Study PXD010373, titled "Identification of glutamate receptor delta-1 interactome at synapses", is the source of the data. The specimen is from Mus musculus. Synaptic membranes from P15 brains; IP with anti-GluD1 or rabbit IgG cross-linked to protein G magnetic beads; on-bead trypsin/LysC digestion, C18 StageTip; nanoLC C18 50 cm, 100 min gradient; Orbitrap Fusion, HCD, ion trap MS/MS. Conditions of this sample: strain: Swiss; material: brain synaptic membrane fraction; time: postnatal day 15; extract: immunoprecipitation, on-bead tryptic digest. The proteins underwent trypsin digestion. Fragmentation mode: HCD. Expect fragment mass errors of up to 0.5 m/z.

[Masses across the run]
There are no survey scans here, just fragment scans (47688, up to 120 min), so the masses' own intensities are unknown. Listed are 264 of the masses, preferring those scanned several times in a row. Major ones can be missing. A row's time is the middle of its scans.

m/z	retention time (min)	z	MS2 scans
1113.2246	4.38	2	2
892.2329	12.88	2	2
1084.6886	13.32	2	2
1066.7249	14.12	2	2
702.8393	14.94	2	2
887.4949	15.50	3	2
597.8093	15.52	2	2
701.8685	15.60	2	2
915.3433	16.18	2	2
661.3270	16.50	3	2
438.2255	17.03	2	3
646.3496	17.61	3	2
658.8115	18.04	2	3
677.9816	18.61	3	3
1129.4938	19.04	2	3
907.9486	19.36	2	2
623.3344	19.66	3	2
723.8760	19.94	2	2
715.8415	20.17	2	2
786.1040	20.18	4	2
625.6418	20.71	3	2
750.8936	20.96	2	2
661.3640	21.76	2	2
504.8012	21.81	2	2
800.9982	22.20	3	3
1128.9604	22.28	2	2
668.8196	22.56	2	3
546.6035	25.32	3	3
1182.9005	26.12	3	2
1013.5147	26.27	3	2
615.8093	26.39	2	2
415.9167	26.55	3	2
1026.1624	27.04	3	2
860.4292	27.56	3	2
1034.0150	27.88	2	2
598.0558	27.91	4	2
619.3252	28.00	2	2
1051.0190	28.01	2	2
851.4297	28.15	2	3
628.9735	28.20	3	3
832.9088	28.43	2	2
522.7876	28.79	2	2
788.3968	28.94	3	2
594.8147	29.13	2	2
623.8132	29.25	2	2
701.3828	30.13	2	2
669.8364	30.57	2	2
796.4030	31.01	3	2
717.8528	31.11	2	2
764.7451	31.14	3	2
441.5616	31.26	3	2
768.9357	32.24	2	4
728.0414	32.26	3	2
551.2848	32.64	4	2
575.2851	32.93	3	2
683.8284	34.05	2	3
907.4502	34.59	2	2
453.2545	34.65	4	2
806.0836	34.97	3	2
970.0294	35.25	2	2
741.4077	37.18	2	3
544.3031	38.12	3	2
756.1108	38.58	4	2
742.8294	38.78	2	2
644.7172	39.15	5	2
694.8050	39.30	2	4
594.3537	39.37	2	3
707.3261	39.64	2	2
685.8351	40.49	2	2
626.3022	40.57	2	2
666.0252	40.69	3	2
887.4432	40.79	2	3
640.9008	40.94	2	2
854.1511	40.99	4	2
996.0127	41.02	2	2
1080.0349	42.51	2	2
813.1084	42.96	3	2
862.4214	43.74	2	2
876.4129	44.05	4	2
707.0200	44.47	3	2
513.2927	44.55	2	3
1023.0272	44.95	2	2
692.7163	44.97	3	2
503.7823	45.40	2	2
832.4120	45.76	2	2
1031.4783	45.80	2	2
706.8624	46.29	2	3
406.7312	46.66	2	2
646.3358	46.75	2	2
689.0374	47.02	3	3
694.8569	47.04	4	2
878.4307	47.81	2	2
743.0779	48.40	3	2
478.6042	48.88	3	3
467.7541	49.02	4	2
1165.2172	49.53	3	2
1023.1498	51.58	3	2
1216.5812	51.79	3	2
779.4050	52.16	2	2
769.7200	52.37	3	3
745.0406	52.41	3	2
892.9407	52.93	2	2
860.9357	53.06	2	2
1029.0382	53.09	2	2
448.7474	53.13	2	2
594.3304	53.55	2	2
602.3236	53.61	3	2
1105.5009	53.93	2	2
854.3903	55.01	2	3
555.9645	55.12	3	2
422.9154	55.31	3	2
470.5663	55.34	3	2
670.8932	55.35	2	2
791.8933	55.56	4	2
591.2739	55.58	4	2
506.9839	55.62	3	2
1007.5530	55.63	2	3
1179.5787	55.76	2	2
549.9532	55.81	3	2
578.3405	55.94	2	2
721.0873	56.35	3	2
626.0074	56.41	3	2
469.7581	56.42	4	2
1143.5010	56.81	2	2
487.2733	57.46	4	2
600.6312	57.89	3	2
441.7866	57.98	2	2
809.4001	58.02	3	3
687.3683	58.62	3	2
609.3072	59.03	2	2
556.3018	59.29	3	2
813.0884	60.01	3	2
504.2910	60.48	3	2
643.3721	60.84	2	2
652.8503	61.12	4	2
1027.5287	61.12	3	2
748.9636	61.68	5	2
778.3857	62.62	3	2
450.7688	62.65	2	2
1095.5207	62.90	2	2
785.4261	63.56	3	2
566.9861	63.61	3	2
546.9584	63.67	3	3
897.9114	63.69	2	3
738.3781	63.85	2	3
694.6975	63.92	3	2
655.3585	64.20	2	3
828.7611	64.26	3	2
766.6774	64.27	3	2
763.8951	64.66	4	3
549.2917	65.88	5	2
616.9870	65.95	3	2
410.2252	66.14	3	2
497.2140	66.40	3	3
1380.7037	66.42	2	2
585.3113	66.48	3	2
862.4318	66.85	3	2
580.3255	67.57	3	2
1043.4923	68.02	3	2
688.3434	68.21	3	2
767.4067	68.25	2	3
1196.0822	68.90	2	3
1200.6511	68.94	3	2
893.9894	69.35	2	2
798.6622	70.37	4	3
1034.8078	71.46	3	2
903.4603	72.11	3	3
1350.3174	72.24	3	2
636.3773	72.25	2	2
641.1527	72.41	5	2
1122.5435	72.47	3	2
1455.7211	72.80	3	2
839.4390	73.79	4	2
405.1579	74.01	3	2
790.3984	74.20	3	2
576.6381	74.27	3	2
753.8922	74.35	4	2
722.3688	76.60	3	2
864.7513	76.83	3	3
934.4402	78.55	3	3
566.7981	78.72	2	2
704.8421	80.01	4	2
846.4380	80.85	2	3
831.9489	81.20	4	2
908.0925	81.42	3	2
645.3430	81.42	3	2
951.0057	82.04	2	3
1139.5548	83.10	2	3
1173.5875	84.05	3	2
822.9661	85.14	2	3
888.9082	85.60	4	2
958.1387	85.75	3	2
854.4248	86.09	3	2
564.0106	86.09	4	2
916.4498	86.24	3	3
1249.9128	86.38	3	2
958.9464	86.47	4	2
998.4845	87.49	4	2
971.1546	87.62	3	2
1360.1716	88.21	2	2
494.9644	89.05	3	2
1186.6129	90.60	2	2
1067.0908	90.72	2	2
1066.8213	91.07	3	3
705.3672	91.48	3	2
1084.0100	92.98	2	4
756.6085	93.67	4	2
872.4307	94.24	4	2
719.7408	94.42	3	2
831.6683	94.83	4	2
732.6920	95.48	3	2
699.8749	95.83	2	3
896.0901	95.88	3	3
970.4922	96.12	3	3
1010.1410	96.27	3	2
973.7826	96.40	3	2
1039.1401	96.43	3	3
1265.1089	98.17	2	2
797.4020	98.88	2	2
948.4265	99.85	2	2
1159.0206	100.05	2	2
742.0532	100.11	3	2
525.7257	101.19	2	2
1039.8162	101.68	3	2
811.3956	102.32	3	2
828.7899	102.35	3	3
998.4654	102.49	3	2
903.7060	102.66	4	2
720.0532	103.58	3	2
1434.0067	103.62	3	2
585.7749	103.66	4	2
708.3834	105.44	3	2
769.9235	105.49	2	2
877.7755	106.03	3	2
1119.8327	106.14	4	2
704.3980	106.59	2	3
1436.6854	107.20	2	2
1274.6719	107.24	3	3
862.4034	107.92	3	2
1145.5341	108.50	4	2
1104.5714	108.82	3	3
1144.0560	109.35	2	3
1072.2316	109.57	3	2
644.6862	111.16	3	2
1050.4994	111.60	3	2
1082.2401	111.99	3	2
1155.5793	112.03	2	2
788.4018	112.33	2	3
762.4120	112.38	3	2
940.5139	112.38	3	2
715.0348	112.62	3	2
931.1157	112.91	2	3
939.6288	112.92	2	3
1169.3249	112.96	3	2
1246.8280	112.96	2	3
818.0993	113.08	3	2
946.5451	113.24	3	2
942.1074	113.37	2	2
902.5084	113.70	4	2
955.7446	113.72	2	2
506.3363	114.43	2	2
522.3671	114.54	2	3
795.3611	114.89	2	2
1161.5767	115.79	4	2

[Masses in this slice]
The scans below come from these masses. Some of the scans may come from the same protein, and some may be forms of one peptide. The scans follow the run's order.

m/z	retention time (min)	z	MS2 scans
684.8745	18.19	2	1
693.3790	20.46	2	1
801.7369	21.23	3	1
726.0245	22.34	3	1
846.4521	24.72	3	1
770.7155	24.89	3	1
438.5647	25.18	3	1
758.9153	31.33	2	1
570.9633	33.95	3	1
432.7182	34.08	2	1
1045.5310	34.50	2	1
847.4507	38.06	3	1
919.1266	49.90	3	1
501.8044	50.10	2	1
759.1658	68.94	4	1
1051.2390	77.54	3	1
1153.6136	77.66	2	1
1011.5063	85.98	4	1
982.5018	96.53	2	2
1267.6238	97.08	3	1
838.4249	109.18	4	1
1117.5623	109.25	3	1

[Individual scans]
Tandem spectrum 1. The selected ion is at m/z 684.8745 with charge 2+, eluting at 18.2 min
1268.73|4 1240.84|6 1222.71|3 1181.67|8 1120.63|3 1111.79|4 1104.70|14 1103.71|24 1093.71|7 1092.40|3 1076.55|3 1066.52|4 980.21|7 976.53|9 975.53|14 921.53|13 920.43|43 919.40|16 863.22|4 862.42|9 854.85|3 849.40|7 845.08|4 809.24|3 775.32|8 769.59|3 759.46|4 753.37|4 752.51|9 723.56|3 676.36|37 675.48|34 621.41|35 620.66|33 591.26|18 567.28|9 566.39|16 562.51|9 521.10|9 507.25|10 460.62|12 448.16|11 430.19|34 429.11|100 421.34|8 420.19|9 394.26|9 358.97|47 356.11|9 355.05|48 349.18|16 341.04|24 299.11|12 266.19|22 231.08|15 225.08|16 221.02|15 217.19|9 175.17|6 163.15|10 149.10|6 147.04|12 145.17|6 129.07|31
Identified fragments: 147.04 (y1 +K), 775.32 (y7), 862.42 (y8 +S), 975.53 (y9 +I), 1103.71 (y10 +Q), 1240.84 (y11 +H), 620.66 (y11²⁺), 266.19 (b2 +KH), 394.26 (b3 +Q), 507.25 (b4 +I), 129.07 (y1-H2O), 566.39 (a5), 676.36 (prec-H2O²⁺), 976.53 (y9 isotope), 1104.70 (y10 isotope)
Assignment: KHQISMQVAQAK
Conf.: almost certain, 99%
Lower-ranked matches: none
Protein: 1-acyl-sn-glycerol-3-phosphate acyltransferase delta (Agpat4, Q8K4X7)

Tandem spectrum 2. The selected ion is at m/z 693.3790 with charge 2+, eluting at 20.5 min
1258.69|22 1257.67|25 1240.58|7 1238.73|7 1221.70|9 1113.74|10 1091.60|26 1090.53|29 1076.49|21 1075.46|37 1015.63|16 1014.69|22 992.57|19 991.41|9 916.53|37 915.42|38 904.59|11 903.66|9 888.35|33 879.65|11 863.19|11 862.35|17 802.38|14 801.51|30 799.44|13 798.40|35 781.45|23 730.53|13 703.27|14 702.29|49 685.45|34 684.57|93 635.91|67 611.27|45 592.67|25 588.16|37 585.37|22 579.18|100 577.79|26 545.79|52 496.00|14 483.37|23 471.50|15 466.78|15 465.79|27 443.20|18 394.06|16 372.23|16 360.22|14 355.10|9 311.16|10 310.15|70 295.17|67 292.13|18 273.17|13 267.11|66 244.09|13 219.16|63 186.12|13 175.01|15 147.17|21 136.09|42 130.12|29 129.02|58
Identified fragments: 175.01 (y1 +R), 588.16 (y5), 702.29 (y6 +N), 801.51 (y7 +V), 915.42 (y8 +N), 1014.69 (y9 +V), 1113.74 (y10 +V), 1257.67 (y12 +GS), 186.12 (b2 +KG), 273.17 (b3 +S), 372.23 (b4 +V), 471.50 (b5 +V), 585.37 (b6 +N), 798.40 (b8 +VN), 1240.58 (y12-NH3), 355.10 (b4-NH3), 781.45 (b8-NH3), 443.20 (a5), 684.57 (prec-H2O²⁺), 703.27 (y6 isotope), 799.44 (b8 isotope), 802.38 (y7 isotope), 1015.63 (y9 isotope), 1258.69 (y12 isotope)
Assignment: KGSVVNVNPTNTR
Conf.: almost certain, 99%
Lower-ranked matches: none
Protein: Mitogen-activated protein kinase kinase kinase kinase 4 (Map4k4, P97820) (or a close relative)

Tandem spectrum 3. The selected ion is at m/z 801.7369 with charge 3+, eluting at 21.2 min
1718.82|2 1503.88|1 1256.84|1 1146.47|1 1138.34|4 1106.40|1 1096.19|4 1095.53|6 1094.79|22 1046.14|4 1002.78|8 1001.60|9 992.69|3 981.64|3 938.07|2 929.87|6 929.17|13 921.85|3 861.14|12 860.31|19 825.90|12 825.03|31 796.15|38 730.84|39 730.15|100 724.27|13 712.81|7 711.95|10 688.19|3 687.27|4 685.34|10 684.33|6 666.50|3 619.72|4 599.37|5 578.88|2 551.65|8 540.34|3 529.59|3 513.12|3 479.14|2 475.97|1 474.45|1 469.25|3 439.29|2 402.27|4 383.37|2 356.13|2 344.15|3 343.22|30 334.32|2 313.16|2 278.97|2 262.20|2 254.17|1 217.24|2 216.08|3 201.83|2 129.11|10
Identified fragments: 402.27 (y3 +RAR), 685.34 (y6 +PAD), 599.37 (y10²⁺), 825.03 (y14²⁺), 929.17 (y16²⁺ +HA), 619.72 (y16³⁺), 1046.14 (y18²⁺ +SF), 1094.79 (y19²⁺ +P), 730.15 (y19³⁺), 216.08 (b2 +SK), 313.16 (b3 +P), 684.33 (b6 +SFH), 981.64 (b9 +APE), 1718.82 (b15), 1001.60 (b18²⁺ +PAD), 724.27 (y19-H2O³⁺), 666.50 (b6-H2O), 992.69 (b18-H2O²⁺), 711.95 (y12²⁺ or b13-H2O²⁺), 860.31 (y15²⁺ or b15²⁺), 796.15 (prec-H2O³⁺)
Assignment: SKPSFHAPEPKPHYDPADRAR
Conf.: almost certain, 99%
Lower-ranked matches: none
Protein: Mitogen-activated protein kinase kinase kinase kinase 4 (Map4k4, P97820)

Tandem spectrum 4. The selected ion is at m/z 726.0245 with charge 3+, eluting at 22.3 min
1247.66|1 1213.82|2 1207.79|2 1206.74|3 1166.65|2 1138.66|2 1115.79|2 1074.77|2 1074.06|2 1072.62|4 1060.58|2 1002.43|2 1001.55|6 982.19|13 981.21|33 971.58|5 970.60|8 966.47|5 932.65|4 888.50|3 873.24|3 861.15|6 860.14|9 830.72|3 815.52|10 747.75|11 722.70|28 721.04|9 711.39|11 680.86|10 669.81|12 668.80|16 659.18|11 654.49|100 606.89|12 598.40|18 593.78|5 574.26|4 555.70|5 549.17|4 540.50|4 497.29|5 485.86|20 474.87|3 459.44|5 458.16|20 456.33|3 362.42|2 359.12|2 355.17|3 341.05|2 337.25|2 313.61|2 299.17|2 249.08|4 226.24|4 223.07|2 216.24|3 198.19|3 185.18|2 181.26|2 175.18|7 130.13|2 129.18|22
Compared with scan 3, this peptide measures about 227.14 Da lighter. The peaks in common include that scan's b2 and b18²⁺. Moved by the same mass, divided by the ion's charge: scan 3's y3 to 175.18 (y1 here), y6 to 458.16 (y4 here), y10²⁺ to 485.86 (y8²⁺ here), y14²⁺ to 711.39 (y12²⁺ here), y16²⁺ to 815.52 (y14²⁺ here).
Identified fragments: 175.18 (y1 +R), 181.26 (y3²⁺ +AD), 458.16 (y4 +P), 873.24 (y7 +HYD), 970.60 (y8 +P), 485.86 (y8²⁺), 598.40 (y10²⁺ +PK), 711.39 (y12²⁺ +PE), 815.52 (y14²⁺ +HA), 932.65 (y16²⁺ +SF), 981.21 (y17²⁺ +P), 654.49 (y17³⁺), 216.24 (b2 +SK), 1206.74 (b11), 721.04 (b13²⁺ +PH), 860.14 (b15²⁺ +YD), 1001.55 (b18²⁺ +PAD), 198.19 (b2-H2O), 971.58 (y8 isotope), 1207.79 (b11 isotope)
Assignment: SKPSFHAPEPKPHYDPADR
Conf.: almost certain, 99%
Lower-ranked matches: none
Protein: Mitogen-activated protein kinase kinase kinase kinase 4 (Map4k4, P97820)

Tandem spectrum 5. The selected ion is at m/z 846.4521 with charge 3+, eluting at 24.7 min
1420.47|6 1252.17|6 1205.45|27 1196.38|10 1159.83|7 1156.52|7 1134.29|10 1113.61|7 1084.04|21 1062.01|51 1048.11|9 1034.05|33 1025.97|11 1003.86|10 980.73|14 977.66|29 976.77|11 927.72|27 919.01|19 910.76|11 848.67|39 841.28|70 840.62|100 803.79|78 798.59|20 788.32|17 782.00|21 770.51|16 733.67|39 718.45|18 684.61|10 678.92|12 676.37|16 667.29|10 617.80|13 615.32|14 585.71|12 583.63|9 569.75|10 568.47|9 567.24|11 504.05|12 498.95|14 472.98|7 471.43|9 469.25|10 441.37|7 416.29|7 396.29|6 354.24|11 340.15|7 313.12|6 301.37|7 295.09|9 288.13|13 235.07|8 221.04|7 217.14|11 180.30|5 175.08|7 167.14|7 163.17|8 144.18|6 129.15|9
Identified fragments: 416.29 (y3 +IRK), 927.72 (y16²⁺), 1034.05 (y18²⁺ +NV), 1084.04 (y19²⁺ +V), 1205.45 (y22²⁺ +GSV), 803.79 (y22³⁺), 471.43 (b5), 798.59 (b8 +NVN), 498.95 (b10²⁺ +PT), 684.61 (b13²⁺ +NTR), 1062.01 (b20²⁺), 129.15 (y1-H2O), 354.24 (b4-H2O), 567.24 (b6-H2O), 667.29 (b7-NH3), 770.51 (a8), 1196.38 (b22²⁺ or y22-H2O²⁺)
Assignment: KGSVVNVNPTNTRPQSDTPEIRK
Conf.: almost certain, 99%
Lower-ranked matches: none
Protein: Mitogen-activated protein kinase kinase kinase kinase 4 (Map4k4, P97820)

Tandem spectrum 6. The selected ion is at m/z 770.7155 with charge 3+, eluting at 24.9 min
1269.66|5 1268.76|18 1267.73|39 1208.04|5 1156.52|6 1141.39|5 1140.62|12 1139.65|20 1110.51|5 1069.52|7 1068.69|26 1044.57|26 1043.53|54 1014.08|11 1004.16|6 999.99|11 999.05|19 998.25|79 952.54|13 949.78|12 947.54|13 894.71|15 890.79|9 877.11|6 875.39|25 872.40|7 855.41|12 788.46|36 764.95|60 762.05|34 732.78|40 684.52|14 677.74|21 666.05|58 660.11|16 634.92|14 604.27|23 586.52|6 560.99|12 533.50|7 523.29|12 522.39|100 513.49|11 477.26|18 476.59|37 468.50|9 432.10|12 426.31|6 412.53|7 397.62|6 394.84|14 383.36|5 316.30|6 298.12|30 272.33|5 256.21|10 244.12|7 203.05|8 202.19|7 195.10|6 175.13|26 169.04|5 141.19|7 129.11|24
Identified fragments: 175.13 (y1 +R), 604.27 (y5), 788.46 (y7 +PS), 394.84 (y7²⁺), 875.39 (y8 +S), 1043.53 (y10 +PA), 522.39 (y10²⁺), 949.78 (y18²⁺), 998.25 (y19²⁺ +P), 666.05 (y19³⁺), 732.78 (y21³⁺ +SL), 203.05 (b2 +DS), 316.30 (b3 +L), 1139.65 (b11), 1267.73 (b12 +K), 762.05 (b15²⁺ +PAS), 298.12 (b3-H2O), 1068.69 (b21²⁺ or b10), 764.95 (prec-H2O³⁺), 1044.57 (y10 isotope), 1140.62 (b11 isotope), 1268.76 (b12 isotope)
Assignment: DSLPSGPREEAKPASPSSVQDR
Conf.: almost certain, 99%
Lower-ranked matches: none
Protein: Transport and Golgi organization protein 1 homolog (Mia3, Q8BI84)

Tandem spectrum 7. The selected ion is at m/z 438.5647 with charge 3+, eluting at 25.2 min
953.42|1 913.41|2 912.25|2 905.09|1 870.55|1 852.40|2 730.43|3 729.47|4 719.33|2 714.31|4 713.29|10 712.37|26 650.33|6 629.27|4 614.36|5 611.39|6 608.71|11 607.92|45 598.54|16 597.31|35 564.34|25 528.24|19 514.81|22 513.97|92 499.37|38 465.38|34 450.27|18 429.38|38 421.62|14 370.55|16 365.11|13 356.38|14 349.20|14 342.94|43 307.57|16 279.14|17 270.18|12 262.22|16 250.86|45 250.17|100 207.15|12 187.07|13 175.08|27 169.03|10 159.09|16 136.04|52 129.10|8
Identified fragments: 175.08 (y1 +R), 499.37 (y4 +PAR), 250.17 (y4²⁺), 614.36 (y5 +D), 307.57 (y5²⁺), 729.47 (y6 +D), 365.11 (y6²⁺), 421.62 (y7²⁺ +L), 465.38 (y8²⁺ +S), 513.97 (y9²⁺ +P), 342.94 (y9³⁺), 564.34 (y10²⁺ +T), 607.92 (y11²⁺ +S), 187.07 (b2 +VS), 912.25 (b9), 597.31 (y5-NH3), 712.37 (y6-NH3), 356.38 (y6-H2O²⁺), 169.03 (b2-H2O), 270.18 (b3-H2O), 159.09 (a2), 713.29 (y6-NH3 isotope)
Assignment: VSTPSLDDPARR
Conf.: almost certain, 99%
Lower-ranked matches: none
Protein: Phospholipid phosphatase-related protein type 3 (Plppr3, Q7TPB0)

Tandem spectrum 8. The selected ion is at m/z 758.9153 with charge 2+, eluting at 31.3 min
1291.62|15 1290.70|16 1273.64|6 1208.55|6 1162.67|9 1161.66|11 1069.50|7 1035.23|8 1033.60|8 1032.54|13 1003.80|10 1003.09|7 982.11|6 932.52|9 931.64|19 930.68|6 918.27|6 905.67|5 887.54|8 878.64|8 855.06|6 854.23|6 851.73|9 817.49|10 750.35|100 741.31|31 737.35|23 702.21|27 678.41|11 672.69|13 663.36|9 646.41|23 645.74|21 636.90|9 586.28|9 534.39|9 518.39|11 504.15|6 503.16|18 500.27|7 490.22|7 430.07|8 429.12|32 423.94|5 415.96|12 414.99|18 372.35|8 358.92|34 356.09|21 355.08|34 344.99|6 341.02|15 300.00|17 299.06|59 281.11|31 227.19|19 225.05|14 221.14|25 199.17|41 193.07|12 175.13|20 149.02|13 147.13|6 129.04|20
Identified fragments: 147.13 (y1 +K), 518.39 (y5), 817.49 (y8 +VSL), 931.64 (y9 +N), 1032.54 (y10 +T), 1161.66 (y11 +E), 1290.70 (y12 +E), 227.19 (b2 +IL), 586.28 (b5 +EET), 129.04 (y1-H2O), 500.27 (y5-H2O), 1273.64 (y12-NH3), 199.17 (a2), 750.35 (prec-H2O²⁺), 932.52 (y9 isotope), 1033.60 (y10 isotope), 1162.67 (y11 isotope), 1291.62 (y12 isotope)
Assignment: ILEETNVSLGDKAK
Conf.: almost certain, 99%
Lower-ranked matches: none
Protein: Transport and Golgi organization protein 1 homolog (Mia3, Q8BI84)

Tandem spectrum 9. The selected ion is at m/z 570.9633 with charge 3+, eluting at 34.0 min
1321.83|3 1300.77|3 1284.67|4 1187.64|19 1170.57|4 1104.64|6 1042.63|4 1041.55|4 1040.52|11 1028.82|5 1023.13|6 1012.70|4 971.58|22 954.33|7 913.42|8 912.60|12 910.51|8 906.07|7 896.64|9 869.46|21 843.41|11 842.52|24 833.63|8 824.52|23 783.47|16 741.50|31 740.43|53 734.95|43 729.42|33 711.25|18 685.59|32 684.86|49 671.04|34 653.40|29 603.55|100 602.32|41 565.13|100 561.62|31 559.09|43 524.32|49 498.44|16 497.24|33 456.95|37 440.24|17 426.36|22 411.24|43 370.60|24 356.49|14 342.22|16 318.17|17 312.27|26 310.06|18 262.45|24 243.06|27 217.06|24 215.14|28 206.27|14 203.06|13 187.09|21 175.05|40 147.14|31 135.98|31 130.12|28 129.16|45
Identified fragments: 175.05 (y1 +R), 312.27 (y2 +H), 411.24 (y3 +V), 206.27 (y3²⁺), 524.32 (y4 +L), 653.40 (y5 +E), 740.43 (y6 +S), 869.46 (y7 +E), 671.04 (y11²⁺), 734.95 (y12²⁺ +Q), 243.06 (b2 +EI), 729.42 (b6), 842.52 (b7 +L), 971.58 (b8 +E), 1187.64 (b10 +SE), 1300.77 (b11 +L), 426.36 (y7-H2O²⁺), 824.52 (b7-H2O), 1040.52 (b9-H2O), 1170.57 (b10-NH3), 215.14 (a2), 565.13 (prec-H2O³⁺), 741.50 (y6 isotope), 843.41 (b7 isotope), 1041.55 (b9-H2O isotope)
Assignment: EIQRDSLESELVHR
Conf.: almost certain, 99%
Lower-ranked matches: none
Protein: Transport and Golgi organization protein 1 homolog (Mia3, Q8BI84)

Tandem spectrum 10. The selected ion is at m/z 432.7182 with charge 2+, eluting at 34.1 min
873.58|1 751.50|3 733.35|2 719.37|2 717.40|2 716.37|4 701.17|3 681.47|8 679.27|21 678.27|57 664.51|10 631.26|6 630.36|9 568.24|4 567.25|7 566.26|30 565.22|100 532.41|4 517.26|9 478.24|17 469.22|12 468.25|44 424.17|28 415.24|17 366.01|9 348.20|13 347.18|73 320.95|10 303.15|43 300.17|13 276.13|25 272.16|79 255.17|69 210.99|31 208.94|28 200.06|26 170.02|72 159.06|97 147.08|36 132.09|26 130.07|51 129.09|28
Identified fragments: 147.08 (y1 +K), 276.13 (y2 +E), 347.18 (y3 +A), 478.24 (y4 +M), 565.22 (y5 +S), 678.27 (y6 +L), 300.17 (b2 +WL), 129.09 (y1-H2O), 130.07 (y1-NH3), 272.16 (a2), 566.26 (y5 isotope), 679.27 (y6 isotope)
Assignment: WLSMAEK
Conf.: almost certain, 99%
Lower-ranked matches: none
Protein: a variant or close relative of Phospholipid phosphatase-related protein type 3 (Plppr3, Q7TPB0)

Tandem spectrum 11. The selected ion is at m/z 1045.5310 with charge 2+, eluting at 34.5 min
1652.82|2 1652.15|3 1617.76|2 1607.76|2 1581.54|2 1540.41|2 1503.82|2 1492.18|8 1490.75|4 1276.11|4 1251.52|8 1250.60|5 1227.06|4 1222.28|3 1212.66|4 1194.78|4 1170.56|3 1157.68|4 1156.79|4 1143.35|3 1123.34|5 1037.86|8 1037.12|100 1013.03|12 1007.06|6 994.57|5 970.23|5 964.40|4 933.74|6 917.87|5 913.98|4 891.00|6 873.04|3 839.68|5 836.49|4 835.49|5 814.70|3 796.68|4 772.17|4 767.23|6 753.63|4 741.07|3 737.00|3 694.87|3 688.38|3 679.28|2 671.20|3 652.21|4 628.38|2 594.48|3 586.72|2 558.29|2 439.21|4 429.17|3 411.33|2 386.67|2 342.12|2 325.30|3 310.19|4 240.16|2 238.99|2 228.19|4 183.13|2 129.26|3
Identified fragments: 310.19 (y2 +YK), 439.21 (y3 +E), 1607.76 (y12), 679.28 (y5-NH3), 964.40 (y7-NH3), 238.99 (b2-H2O), 240.16 (b2-NH3), 594.48 (b5-NH3), 342.12 (a3)
Assignment: QQLLQEQQLREQEEYK
Conf.: highly likely, 90%
Lower-ranked matches: none
Protein: Mitogen-activated protein kinase kinase kinase kinase 4 (Map4k4, P97820)

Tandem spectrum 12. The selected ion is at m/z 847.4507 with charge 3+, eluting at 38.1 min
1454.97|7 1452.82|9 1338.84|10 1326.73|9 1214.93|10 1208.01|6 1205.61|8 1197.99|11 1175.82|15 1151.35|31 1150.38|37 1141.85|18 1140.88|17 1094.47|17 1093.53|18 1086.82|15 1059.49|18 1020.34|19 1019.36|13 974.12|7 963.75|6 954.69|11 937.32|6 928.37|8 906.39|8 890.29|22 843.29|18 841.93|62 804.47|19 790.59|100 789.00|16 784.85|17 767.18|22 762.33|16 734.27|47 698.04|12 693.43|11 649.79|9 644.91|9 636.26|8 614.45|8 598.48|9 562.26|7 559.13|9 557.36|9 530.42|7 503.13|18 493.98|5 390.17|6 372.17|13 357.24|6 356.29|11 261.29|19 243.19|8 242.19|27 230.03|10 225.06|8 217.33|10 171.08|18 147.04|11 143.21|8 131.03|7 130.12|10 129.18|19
Identified fragments: 147.04 (y1 +K), 261.29 (y2 +N), 390.17 (y3 +E), 503.13 (y4 +L), 1086.82 (y9), 843.29 (y14²⁺), 1093.53 (y18²⁺), 1150.38 (y19²⁺ +L), 767.18 (y19³⁺), 242.19 (b2 +LQ), 557.36 (b9²⁺), 1326.73 (b11 +NV), 1454.97 (b12 +K), 784.85 (b13²⁺ +N), 906.39 (b15²⁺ +QD), 1140.88 (b19²⁺), 1197.99 (b20²⁺ +N), 129.18 (y1-H2O), 372.17 (y3-H2O), 598.48 (y5-H2O), 225.06 (b2-NH3), 841.93 (prec-H2O³⁺)
Assignment: LQLESEREQNVKNQDLILENK
Conf.: almost certain, 99%
Lower-ranked matches: none
Protein: Transport and Golgi organization protein 1 homolog (Mia3, Q8BI84)

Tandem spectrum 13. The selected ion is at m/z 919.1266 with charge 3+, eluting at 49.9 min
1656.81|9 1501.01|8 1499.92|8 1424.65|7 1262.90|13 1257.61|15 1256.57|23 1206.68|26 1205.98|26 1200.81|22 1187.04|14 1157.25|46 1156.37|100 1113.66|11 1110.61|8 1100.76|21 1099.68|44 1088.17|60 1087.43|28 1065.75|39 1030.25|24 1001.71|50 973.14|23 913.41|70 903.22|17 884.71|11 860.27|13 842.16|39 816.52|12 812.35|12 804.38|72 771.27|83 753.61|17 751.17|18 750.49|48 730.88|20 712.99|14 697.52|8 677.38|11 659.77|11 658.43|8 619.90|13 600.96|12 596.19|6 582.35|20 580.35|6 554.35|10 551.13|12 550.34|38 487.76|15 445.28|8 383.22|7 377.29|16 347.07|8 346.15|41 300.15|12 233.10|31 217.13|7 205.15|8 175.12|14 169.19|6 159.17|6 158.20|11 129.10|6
Identified fragments: 175.12 (y1 +R), 658.43 (y6), 1099.68 (y10), 550.34 (y10²⁺), 1200.81 (y11 +T), 600.96 (y11²⁺), 1499.92 (y14 +PAM), 750.49 (y14²⁺), 1030.25 (y19²⁺), 1087.43 (y20²⁺ +D), 1156.37 (y21²⁺ +H), 771.27 (y21³⁺), 1205.98 (y22²⁺ +V), 804.38 (y22³⁺), 842.16 (y23³⁺ +I), 233.10 (b2 +TM), 346.15 (b3 +I), 445.28 (b4 +V), 582.35 (b5 +H), 697.52 (b6 +D), 812.35 (b7 +D), 1256.57 (b11), 677.38 (b12²⁺ +P), 1424.65 (b13 +A), 712.99 (b13²⁺), 1656.81 (b15 +MT), 158.20 (y1-NH3), 205.15 (a2), 554.35 (a5), 913.41 (prec-H2O³⁺), 1100.76 (y10 isotope), 1257.61 (b11 isotope), 1501.01 (y14 isotope)
Assignment: TMIVHDDVESEPAMTPSKEGTLIVR
Conf.: almost certain, 99%
Lower-ranked matches: none
Protein: Mitogen-activated protein kinase kinase kinase kinase 4 (Map4k4, P97820)

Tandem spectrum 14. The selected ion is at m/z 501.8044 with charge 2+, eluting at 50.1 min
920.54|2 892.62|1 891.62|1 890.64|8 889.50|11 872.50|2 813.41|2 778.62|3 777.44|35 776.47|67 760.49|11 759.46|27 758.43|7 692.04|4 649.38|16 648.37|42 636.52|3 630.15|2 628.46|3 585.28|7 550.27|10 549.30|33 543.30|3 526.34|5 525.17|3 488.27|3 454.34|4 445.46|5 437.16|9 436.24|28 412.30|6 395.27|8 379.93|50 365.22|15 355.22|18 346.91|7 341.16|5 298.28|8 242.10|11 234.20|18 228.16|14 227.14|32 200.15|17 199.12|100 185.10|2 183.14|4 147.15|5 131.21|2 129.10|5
Identified fragments: 147.15 (y1 +K), 234.20 (y2 +S), 365.22 (y3 +M), 436.24 (y4 +A), 549.30 (y5 +I), 648.37 (y6 +V), 776.47 (y7 +Q), 889.50 (y8 +L), 445.46 (y8²⁺), 227.14 (b2 +LL), 355.22 (b3 +Q), 454.34 (b4 +V), 129.10 (y1-H2O), 758.43 (y7-H2O), 759.46 (y7-NH3), 379.93 (y7-H2O²⁺), 872.50 (y8-NH3), 199.12 (a2), 437.16 (y4 isotope), 550.27 (y5 isotope), 649.38 (y6 isotope), 760.49 (y7-NH3 isotope), 777.44 (y7 isotope)
Assignment: LLQVIAMSK
Conf.: almost certain, 99%
Lower-ranked matches: none
Protein: Phospholipid phosphatase-related protein type 3 (Plppr3, Q7TPB0)

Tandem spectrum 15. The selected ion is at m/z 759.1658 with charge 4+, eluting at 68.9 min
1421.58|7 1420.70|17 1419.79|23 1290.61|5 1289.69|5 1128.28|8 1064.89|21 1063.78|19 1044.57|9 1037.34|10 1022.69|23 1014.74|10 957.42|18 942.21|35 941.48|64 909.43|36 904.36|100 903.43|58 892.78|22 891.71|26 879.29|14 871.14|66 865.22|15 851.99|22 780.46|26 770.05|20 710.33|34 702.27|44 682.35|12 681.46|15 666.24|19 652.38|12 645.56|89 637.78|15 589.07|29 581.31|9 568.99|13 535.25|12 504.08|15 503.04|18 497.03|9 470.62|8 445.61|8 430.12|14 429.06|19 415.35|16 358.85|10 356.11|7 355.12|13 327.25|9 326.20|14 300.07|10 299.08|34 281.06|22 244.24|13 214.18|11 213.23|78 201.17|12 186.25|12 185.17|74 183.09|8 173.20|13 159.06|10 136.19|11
Identified fragments: 244.24 (y2 +PK), 581.31 (y5 +GLS[+79.9663]), 652.38 (y6 +A), 780.46 (y8 +AG), 1419.79 (y14), 710.33 (y14²⁺), 213.23 (b2 +VI), 326.20 (b3 +L), 1063.78 (b20²⁺), 185.17 (a2), 871.14 (y26-H3PO4³⁺ or y25³⁺), 941.48 (y18²⁺ or y27³⁺), 1420.70 (y14 isotope)
Assignment: VILPPRPGPQPLVHIPEEGVQAGAGLS[+79.9663]PK
Conf.: highly likely, 95%
Lower-ranked matches: none
Protein: Phospholipid phosphatase-related protein type 3 (Plppr3, Q7TPB0)

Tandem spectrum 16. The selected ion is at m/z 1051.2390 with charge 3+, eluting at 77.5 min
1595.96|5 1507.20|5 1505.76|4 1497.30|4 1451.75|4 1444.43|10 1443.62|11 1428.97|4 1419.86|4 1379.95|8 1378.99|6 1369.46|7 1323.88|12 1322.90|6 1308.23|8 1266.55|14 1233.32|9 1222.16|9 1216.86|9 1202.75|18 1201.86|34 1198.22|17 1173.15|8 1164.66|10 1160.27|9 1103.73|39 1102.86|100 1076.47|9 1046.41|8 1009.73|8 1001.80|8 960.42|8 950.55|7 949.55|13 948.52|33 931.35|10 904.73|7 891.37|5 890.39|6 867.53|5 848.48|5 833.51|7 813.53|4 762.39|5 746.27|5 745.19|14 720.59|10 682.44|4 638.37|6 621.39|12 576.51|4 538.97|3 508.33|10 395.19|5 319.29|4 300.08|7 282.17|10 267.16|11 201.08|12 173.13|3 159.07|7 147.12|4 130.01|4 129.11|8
Identified fragments: 147.12 (y1 +K), 576.51 (y5), 1419.86 (y13), 904.73 (y16²⁺ +LKF), 1102.86 (y20²⁺), 1160.27 (y21²⁺ +D), 1216.86 (y22²⁺ +L), 1266.55 (y23²⁺ +V), 1322.90 (y24²⁺ +L), 1443.62 (y26²⁺ +QI), 267.16 (b2 +HE), 395.19 (b3 +Q), 508.33 (b4 +I), 621.39 (b5 +L), 833.51 (b7 +VL), 948.52 (b8 +D), 931.35 (b16²⁺), 129.11 (y1-H2O), 720.59 (b6 or b13-H2O²⁺), 949.55 (b8 isotope)
Assignment: HEQILVLDPPSDLKFKGPFTDVVTTNLK
Conf.: highly likely, 90%
Lower-ranked matches: none
Protein: Vesicle-associated membrane protein-associated protein A (Vapa, Q9WV55)

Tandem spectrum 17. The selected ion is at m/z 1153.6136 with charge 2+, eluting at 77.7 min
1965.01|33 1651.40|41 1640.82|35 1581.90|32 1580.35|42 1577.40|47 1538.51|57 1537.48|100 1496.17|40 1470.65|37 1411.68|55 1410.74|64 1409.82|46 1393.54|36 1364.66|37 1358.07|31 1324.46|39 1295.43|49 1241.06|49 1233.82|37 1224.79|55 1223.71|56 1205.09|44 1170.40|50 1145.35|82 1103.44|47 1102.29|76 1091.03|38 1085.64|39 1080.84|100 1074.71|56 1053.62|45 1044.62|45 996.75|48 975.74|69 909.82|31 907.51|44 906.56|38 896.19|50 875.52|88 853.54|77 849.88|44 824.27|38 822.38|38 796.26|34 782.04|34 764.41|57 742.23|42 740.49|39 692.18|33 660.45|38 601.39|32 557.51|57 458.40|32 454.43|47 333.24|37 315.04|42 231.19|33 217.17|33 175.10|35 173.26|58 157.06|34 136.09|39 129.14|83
Identified fragments: 175.10 (y1 +R), 906.56 (y8), 1223.71 (y11 +GEM), 1409.82 (y12 +W), 875.52 (y15²⁺ +VLQ), 458.40 (b4), 557.51 (b5 +V), 136.09 (imm Y)
Assignment: ITKDVVLQWGEMPTSVAYIR
Conf.: highly likely, 90%
Lower-ranked matches: none
Protein: Mitogen-activated protein kinase kinase kinase kinase 4 (Map4k4, P97820)

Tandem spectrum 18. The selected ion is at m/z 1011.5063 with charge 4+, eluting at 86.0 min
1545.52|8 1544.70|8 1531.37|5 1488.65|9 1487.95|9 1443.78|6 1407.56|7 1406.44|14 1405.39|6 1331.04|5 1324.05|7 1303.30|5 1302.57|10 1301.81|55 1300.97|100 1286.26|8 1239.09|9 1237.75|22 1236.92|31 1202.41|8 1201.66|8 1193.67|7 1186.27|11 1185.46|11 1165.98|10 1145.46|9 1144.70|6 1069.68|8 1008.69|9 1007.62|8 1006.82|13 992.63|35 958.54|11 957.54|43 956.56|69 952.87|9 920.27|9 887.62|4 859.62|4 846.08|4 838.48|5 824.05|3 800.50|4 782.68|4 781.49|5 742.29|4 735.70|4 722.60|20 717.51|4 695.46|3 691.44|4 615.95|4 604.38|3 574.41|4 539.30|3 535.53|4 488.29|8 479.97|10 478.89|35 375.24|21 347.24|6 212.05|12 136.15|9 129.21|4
Identified fragments: 859.62 (y7), 956.56 (y8 +P), 478.89 (y8²⁺), 1069.68 (y9 +I), 535.53 (y9²⁺), 1443.78 (y12 +PNY), 722.60 (y12²⁺), 1185.46 (y20²⁺), 781.49 (b13²⁺), 952.87 (b16²⁺ +LND), 1144.70 (b19²⁺ +LDR), 1236.92 (b21²⁺ +IA), 1300.97 (b22²⁺ +Q), 1406.44 (b24²⁺ +PN), 1487.95 (b25²⁺ +Y), 992.63 (b25³⁺), 136.15 (imm Y), 957.54 (y8 isotope)
Assignment: SREYQLNDSAAYYLNDLDRIAQPNYIPTQQDVLR
Conf.: highly likely, 90%
Lower-ranked matches: none
Protein: Guanine nucleotide-binding protein G(i) subunit alpha-1 (Gnai1, B2RSH2)

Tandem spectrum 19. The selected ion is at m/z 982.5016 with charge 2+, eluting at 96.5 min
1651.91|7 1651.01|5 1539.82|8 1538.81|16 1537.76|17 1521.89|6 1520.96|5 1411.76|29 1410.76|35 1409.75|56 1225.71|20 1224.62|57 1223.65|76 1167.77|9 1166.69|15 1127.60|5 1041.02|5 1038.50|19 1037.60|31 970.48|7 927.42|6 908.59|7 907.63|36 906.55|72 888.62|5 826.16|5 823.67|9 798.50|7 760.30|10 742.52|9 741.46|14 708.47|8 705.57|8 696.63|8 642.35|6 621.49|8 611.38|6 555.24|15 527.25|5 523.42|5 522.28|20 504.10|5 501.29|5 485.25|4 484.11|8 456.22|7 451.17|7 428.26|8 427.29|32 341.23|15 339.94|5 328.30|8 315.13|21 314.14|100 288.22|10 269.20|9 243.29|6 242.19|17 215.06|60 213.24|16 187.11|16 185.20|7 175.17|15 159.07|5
Relative to scan 17, this peptide measures about 342.22 Da lighter. Shared peaks include that scan's y1, y8, y11 and y12. Shifted by that mass: scan 17's b5 to 215.06 (b2 here).
Identified fragments: 175.17 (y1 +R), 288.22 (y2 +I), 451.17 (y3 +Y), 522.28 (y4 +A), 621.49 (y5 +V), 708.47 (y6 +S), 906.55 (y8 +PT), 1037.60 (y9 +M), 1166.69 (y10 +E), 1223.65 (y11 +G), 1409.75 (y12 +W), 705.57 (y12²⁺), 1537.76 (y13 +Q), 1651.01 (y14 +L), 826.16 (y14²⁺), 215.06 (b2 +DV), 314.14 (b3 +V), 427.29 (b4 +L), 555.24 (b5 +Q), 741.46 (b6 +W), 798.50 (b7 +G), 927.42 (b8 +E), 888.62 (y8-H2O), 696.63 (y12-H2O²⁺), 187.11 (a2), 527.25 (a5), 1127.60 (a10), 159.07 (imm W), 428.26 (b4 isotope), 523.42 (y4 isotope), 907.63 (y8 isotope), 1038.50 (y9 isotope), 1167.77 (y10 isotope), 1224.62 (y11 isotope), 1410.76 (y12 isotope), 1538.81 (y13 isotope)
Assignment: DVVLQWGEMPTSVAYIR
Conf.: almost certain, 99%
Lower-ranked matches: none
Protein: Mitogen-activated protein kinase kinase kinase kinase 4 (Map4k4, P97820)

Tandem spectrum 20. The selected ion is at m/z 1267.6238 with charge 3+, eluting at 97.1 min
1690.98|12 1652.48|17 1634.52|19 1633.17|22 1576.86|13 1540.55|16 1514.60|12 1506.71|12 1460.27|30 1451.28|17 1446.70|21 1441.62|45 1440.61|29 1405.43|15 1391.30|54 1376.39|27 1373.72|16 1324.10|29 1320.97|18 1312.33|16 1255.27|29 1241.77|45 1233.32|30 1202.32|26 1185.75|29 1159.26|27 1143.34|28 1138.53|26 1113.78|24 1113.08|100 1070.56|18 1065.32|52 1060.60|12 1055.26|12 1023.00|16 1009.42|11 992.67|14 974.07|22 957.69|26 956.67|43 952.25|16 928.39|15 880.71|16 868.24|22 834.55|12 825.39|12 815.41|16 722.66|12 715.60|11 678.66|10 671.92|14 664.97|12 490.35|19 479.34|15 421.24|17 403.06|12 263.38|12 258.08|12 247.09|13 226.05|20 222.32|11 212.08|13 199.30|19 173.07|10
Identified fragments: 479.34 (y8²⁺), 1070.56 (y9 +I), 956.67 (y16²⁺), 1185.75 (y20²⁺), 1241.77 (y21²⁺ +L), 1324.10 (y22²⁺ +Y), 1405.43 (y23²⁺ +Y), 1440.61 (y24²⁺ +A), 1634.52 (y28²⁺), 1690.98 (y29²⁺ +L), 421.24 (b3 +EYQ), 1023.00 (b17²⁺), 403.06 (b3-H2O), 1138.53 (b10-NH3)
Assignment: EYQLNDSAAYYLNDLDRIAQPNYIPTQQ[+0.9840]DVLR
Conf.: about even, 40%
Lower-ranked matches: EYQLNDSAAYYLNDLDRIAQPNYIPTQ[+0.9840]QDVLR - less likely, 35%
The site of the modification is ambiguous.
Protein: Guanine nucleotide-binding protein G(i) subunit alpha-1 (Gnai1, B2RSH2), if the peptide is right

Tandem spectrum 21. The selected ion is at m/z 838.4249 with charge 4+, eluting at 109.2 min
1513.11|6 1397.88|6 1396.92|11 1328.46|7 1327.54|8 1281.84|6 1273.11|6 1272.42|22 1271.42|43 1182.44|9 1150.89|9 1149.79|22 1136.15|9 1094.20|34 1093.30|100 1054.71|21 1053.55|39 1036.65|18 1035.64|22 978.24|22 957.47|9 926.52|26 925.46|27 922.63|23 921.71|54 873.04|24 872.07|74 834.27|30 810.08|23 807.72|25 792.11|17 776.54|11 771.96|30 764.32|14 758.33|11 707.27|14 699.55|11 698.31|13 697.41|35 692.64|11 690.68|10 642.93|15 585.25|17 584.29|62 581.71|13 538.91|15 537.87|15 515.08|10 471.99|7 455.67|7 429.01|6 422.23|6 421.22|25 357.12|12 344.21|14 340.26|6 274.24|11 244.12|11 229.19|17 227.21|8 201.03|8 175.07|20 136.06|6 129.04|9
Identified fragments: 175.07 (y1 +R), 274.24 (y2 +V), 421.22 (y3 +F), 584.29 (y4 +Y), 697.41 (y5 +I), 925.46 (y7 +DL), 1053.55 (y8 +Q), 1182.44 (y20²⁺), 537.87 (b10²⁺), 642.93 (b12²⁺ +PL), 707.27 (b13²⁺ +E), 771.96 (b14²⁺ +E), 515.08 (b14³⁺), 807.72 (b15²⁺ +A), 538.91 (b15³⁺), 872.07 (b16²⁺ +E), 581.71 (b16³⁺), 921.71 (b17²⁺ +V), 978.24 (b18²⁺ +L), 1035.64 (b19²⁺ +D), 690.68 (b19³⁺), 1093.30 (b20²⁺ +D), 1149.79 (b21²⁺ +I), 1271.42 (b23²⁺ +QD), 1327.54 (b24²⁺ +L), 834.27 (prec-H2O⁴⁺), 136.06 (imm Y), 422.23 (y3 isotope), 585.25 (y4 isotope), 698.31 (y5 isotope), 1054.71 (y8 isotope)
Assignment: NRDLGSKESSPLEEAEVLDDIQDLIYFVR
Conf.: almost certain, 99%
Lower-ranked matches: none
Protein: Transport and Golgi organization protein 1 homolog (Mia3, Q8BI84)

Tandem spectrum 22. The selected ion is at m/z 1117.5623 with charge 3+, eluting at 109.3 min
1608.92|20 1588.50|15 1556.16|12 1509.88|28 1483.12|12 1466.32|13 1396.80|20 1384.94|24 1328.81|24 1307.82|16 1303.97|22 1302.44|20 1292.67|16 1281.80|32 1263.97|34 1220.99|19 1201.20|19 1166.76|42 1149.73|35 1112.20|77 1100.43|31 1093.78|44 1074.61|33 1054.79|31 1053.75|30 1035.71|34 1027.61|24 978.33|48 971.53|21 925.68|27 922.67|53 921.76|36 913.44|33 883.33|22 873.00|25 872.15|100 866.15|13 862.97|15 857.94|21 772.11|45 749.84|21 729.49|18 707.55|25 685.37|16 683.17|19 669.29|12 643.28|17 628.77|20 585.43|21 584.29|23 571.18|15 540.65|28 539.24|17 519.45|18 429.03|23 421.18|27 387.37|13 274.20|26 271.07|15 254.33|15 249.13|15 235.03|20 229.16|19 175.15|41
The same neutral mass as scan 21, in a different charge state and at about the same time. Recurring here: scan 21's b17²⁺, b18²⁺, b19²⁺, b21²⁺, y1, y2, y7 and y8.
Identified fragments: 175.15 (y1 +R), 274.20 (y2 +V), 925.68 (y7), 1053.75 (y8 +Q), 1166.76 (y9 +I), 1281.80 (y10 +D), 1396.80 (y11 +D), 1509.88 (y12 +L), 1608.92 (y13 +V), 1074.61 (b10), 707.55 (b13²⁺ +PLE), 772.11 (b14²⁺ +E), 872.15 (b16²⁺ +AE), 921.76 (b17²⁺ +V), 978.33 (b18²⁺ +L), 1035.71 (b19²⁺ +D), 1149.73 (b21²⁺ +DI), 862.97 (b16-H2O²⁺), 584.29 (y4 or y9²⁺), 643.28 (b6 or b12²⁺)
Assignment: NRDLGSKESSPLEEAEVLDDIQDLIYFVR
Conf.: almost certain, 99%
Lower-ranked matches: none
Protein: Transport and Golgi organization protein 1 homolog (Mia3, Q8BI84)

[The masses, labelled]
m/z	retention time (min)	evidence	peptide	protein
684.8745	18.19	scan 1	KHQISMQVAQAK	Agpat4
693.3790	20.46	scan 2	KGSVVNVNPTNTR	Map4k4 (or a close relative)
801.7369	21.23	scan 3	SKPSFHAPEPKPHYDPADRAR	Map4k4
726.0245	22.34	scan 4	SKPSFHAPEPKPHYDPADR	Map4k4
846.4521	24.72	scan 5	KGSVVNVNPTNTRPQSDTPEIRK	Map4k4
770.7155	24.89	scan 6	DSLPSGPREEAKPASPSSVQDR	Mia3
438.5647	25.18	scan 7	VSTPSLDDPARR	Plppr3
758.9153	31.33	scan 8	ILEETNVSLGDKAK	Mia3
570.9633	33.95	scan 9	EIQRDSLESELVHR	Mia3
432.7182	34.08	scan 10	WLSMAEK	a variant or close relative of Plppr3
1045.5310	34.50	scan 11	QQLLQEQQLREQEEYK	Map4k4
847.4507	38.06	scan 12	LQLESEREQNVKNQDLILENK	Mia3
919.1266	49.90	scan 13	TMIVHDDVESEPAMTPSKEGTLIVR	Map4k4
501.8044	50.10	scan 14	LLQVIAMSK	Plppr3
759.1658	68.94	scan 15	VILPPRPGPQPLVHIPEEGVQAGAGLS[+79.9663]PK	Plppr3
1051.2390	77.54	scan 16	HEQILVLDPPSDLKFKGPFTDVVTTNLK	Vapa
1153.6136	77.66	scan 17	ITKDVVLQWGEMPTSVAYIR	Map4k4
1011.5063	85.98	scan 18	SREYQLNDSAAYYLNDLDRIAQPNYIPTQQDVLR	Gnai1
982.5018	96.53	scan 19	DVVLQWGEMPTSVAYIR	Map4k4
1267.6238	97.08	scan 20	EYQLNDSAAYYLNDLDRIAQPNYIPTQQ[+0.9840]DVLR (only a guess)	Gnai1, if the peptide is right
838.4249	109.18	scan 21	NRDLGSKESSPLEEAEVLDDIQDLIYFVR	Mia3
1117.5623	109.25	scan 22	NRDLGSKESSPLEEAEVLDDIQDLIYFVR	Mia3

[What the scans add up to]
- Scans 2, 3, 4, 5, 11, 13, 17 and 19: 8 peptides of Mitogen-activated protein kinase kinase kinase kinase 4 (Map4k4, P97820). These scans cover residues 372-387, 514-534, 808-832, 892-914 and 1144-1163 of its 1233 residues. 1 of the peptides could also come from a close relative.
- Scans 6, 8, 9, 12, 21 and 22: 5 peptides of Transport and Golgi organization protein 1 homolog (Mia3, Q8BI84). These scans cover residues 532-545, 982-1010, 1298-1311, 1315-1335 and 1901-1922 of its 1930 residues.
- Scans 7, 10, 14 and 15: 4 peptides of Phospholipid phosphatase-related protein type 3 (Plppr3, Q7TPB0) or of its close relatives.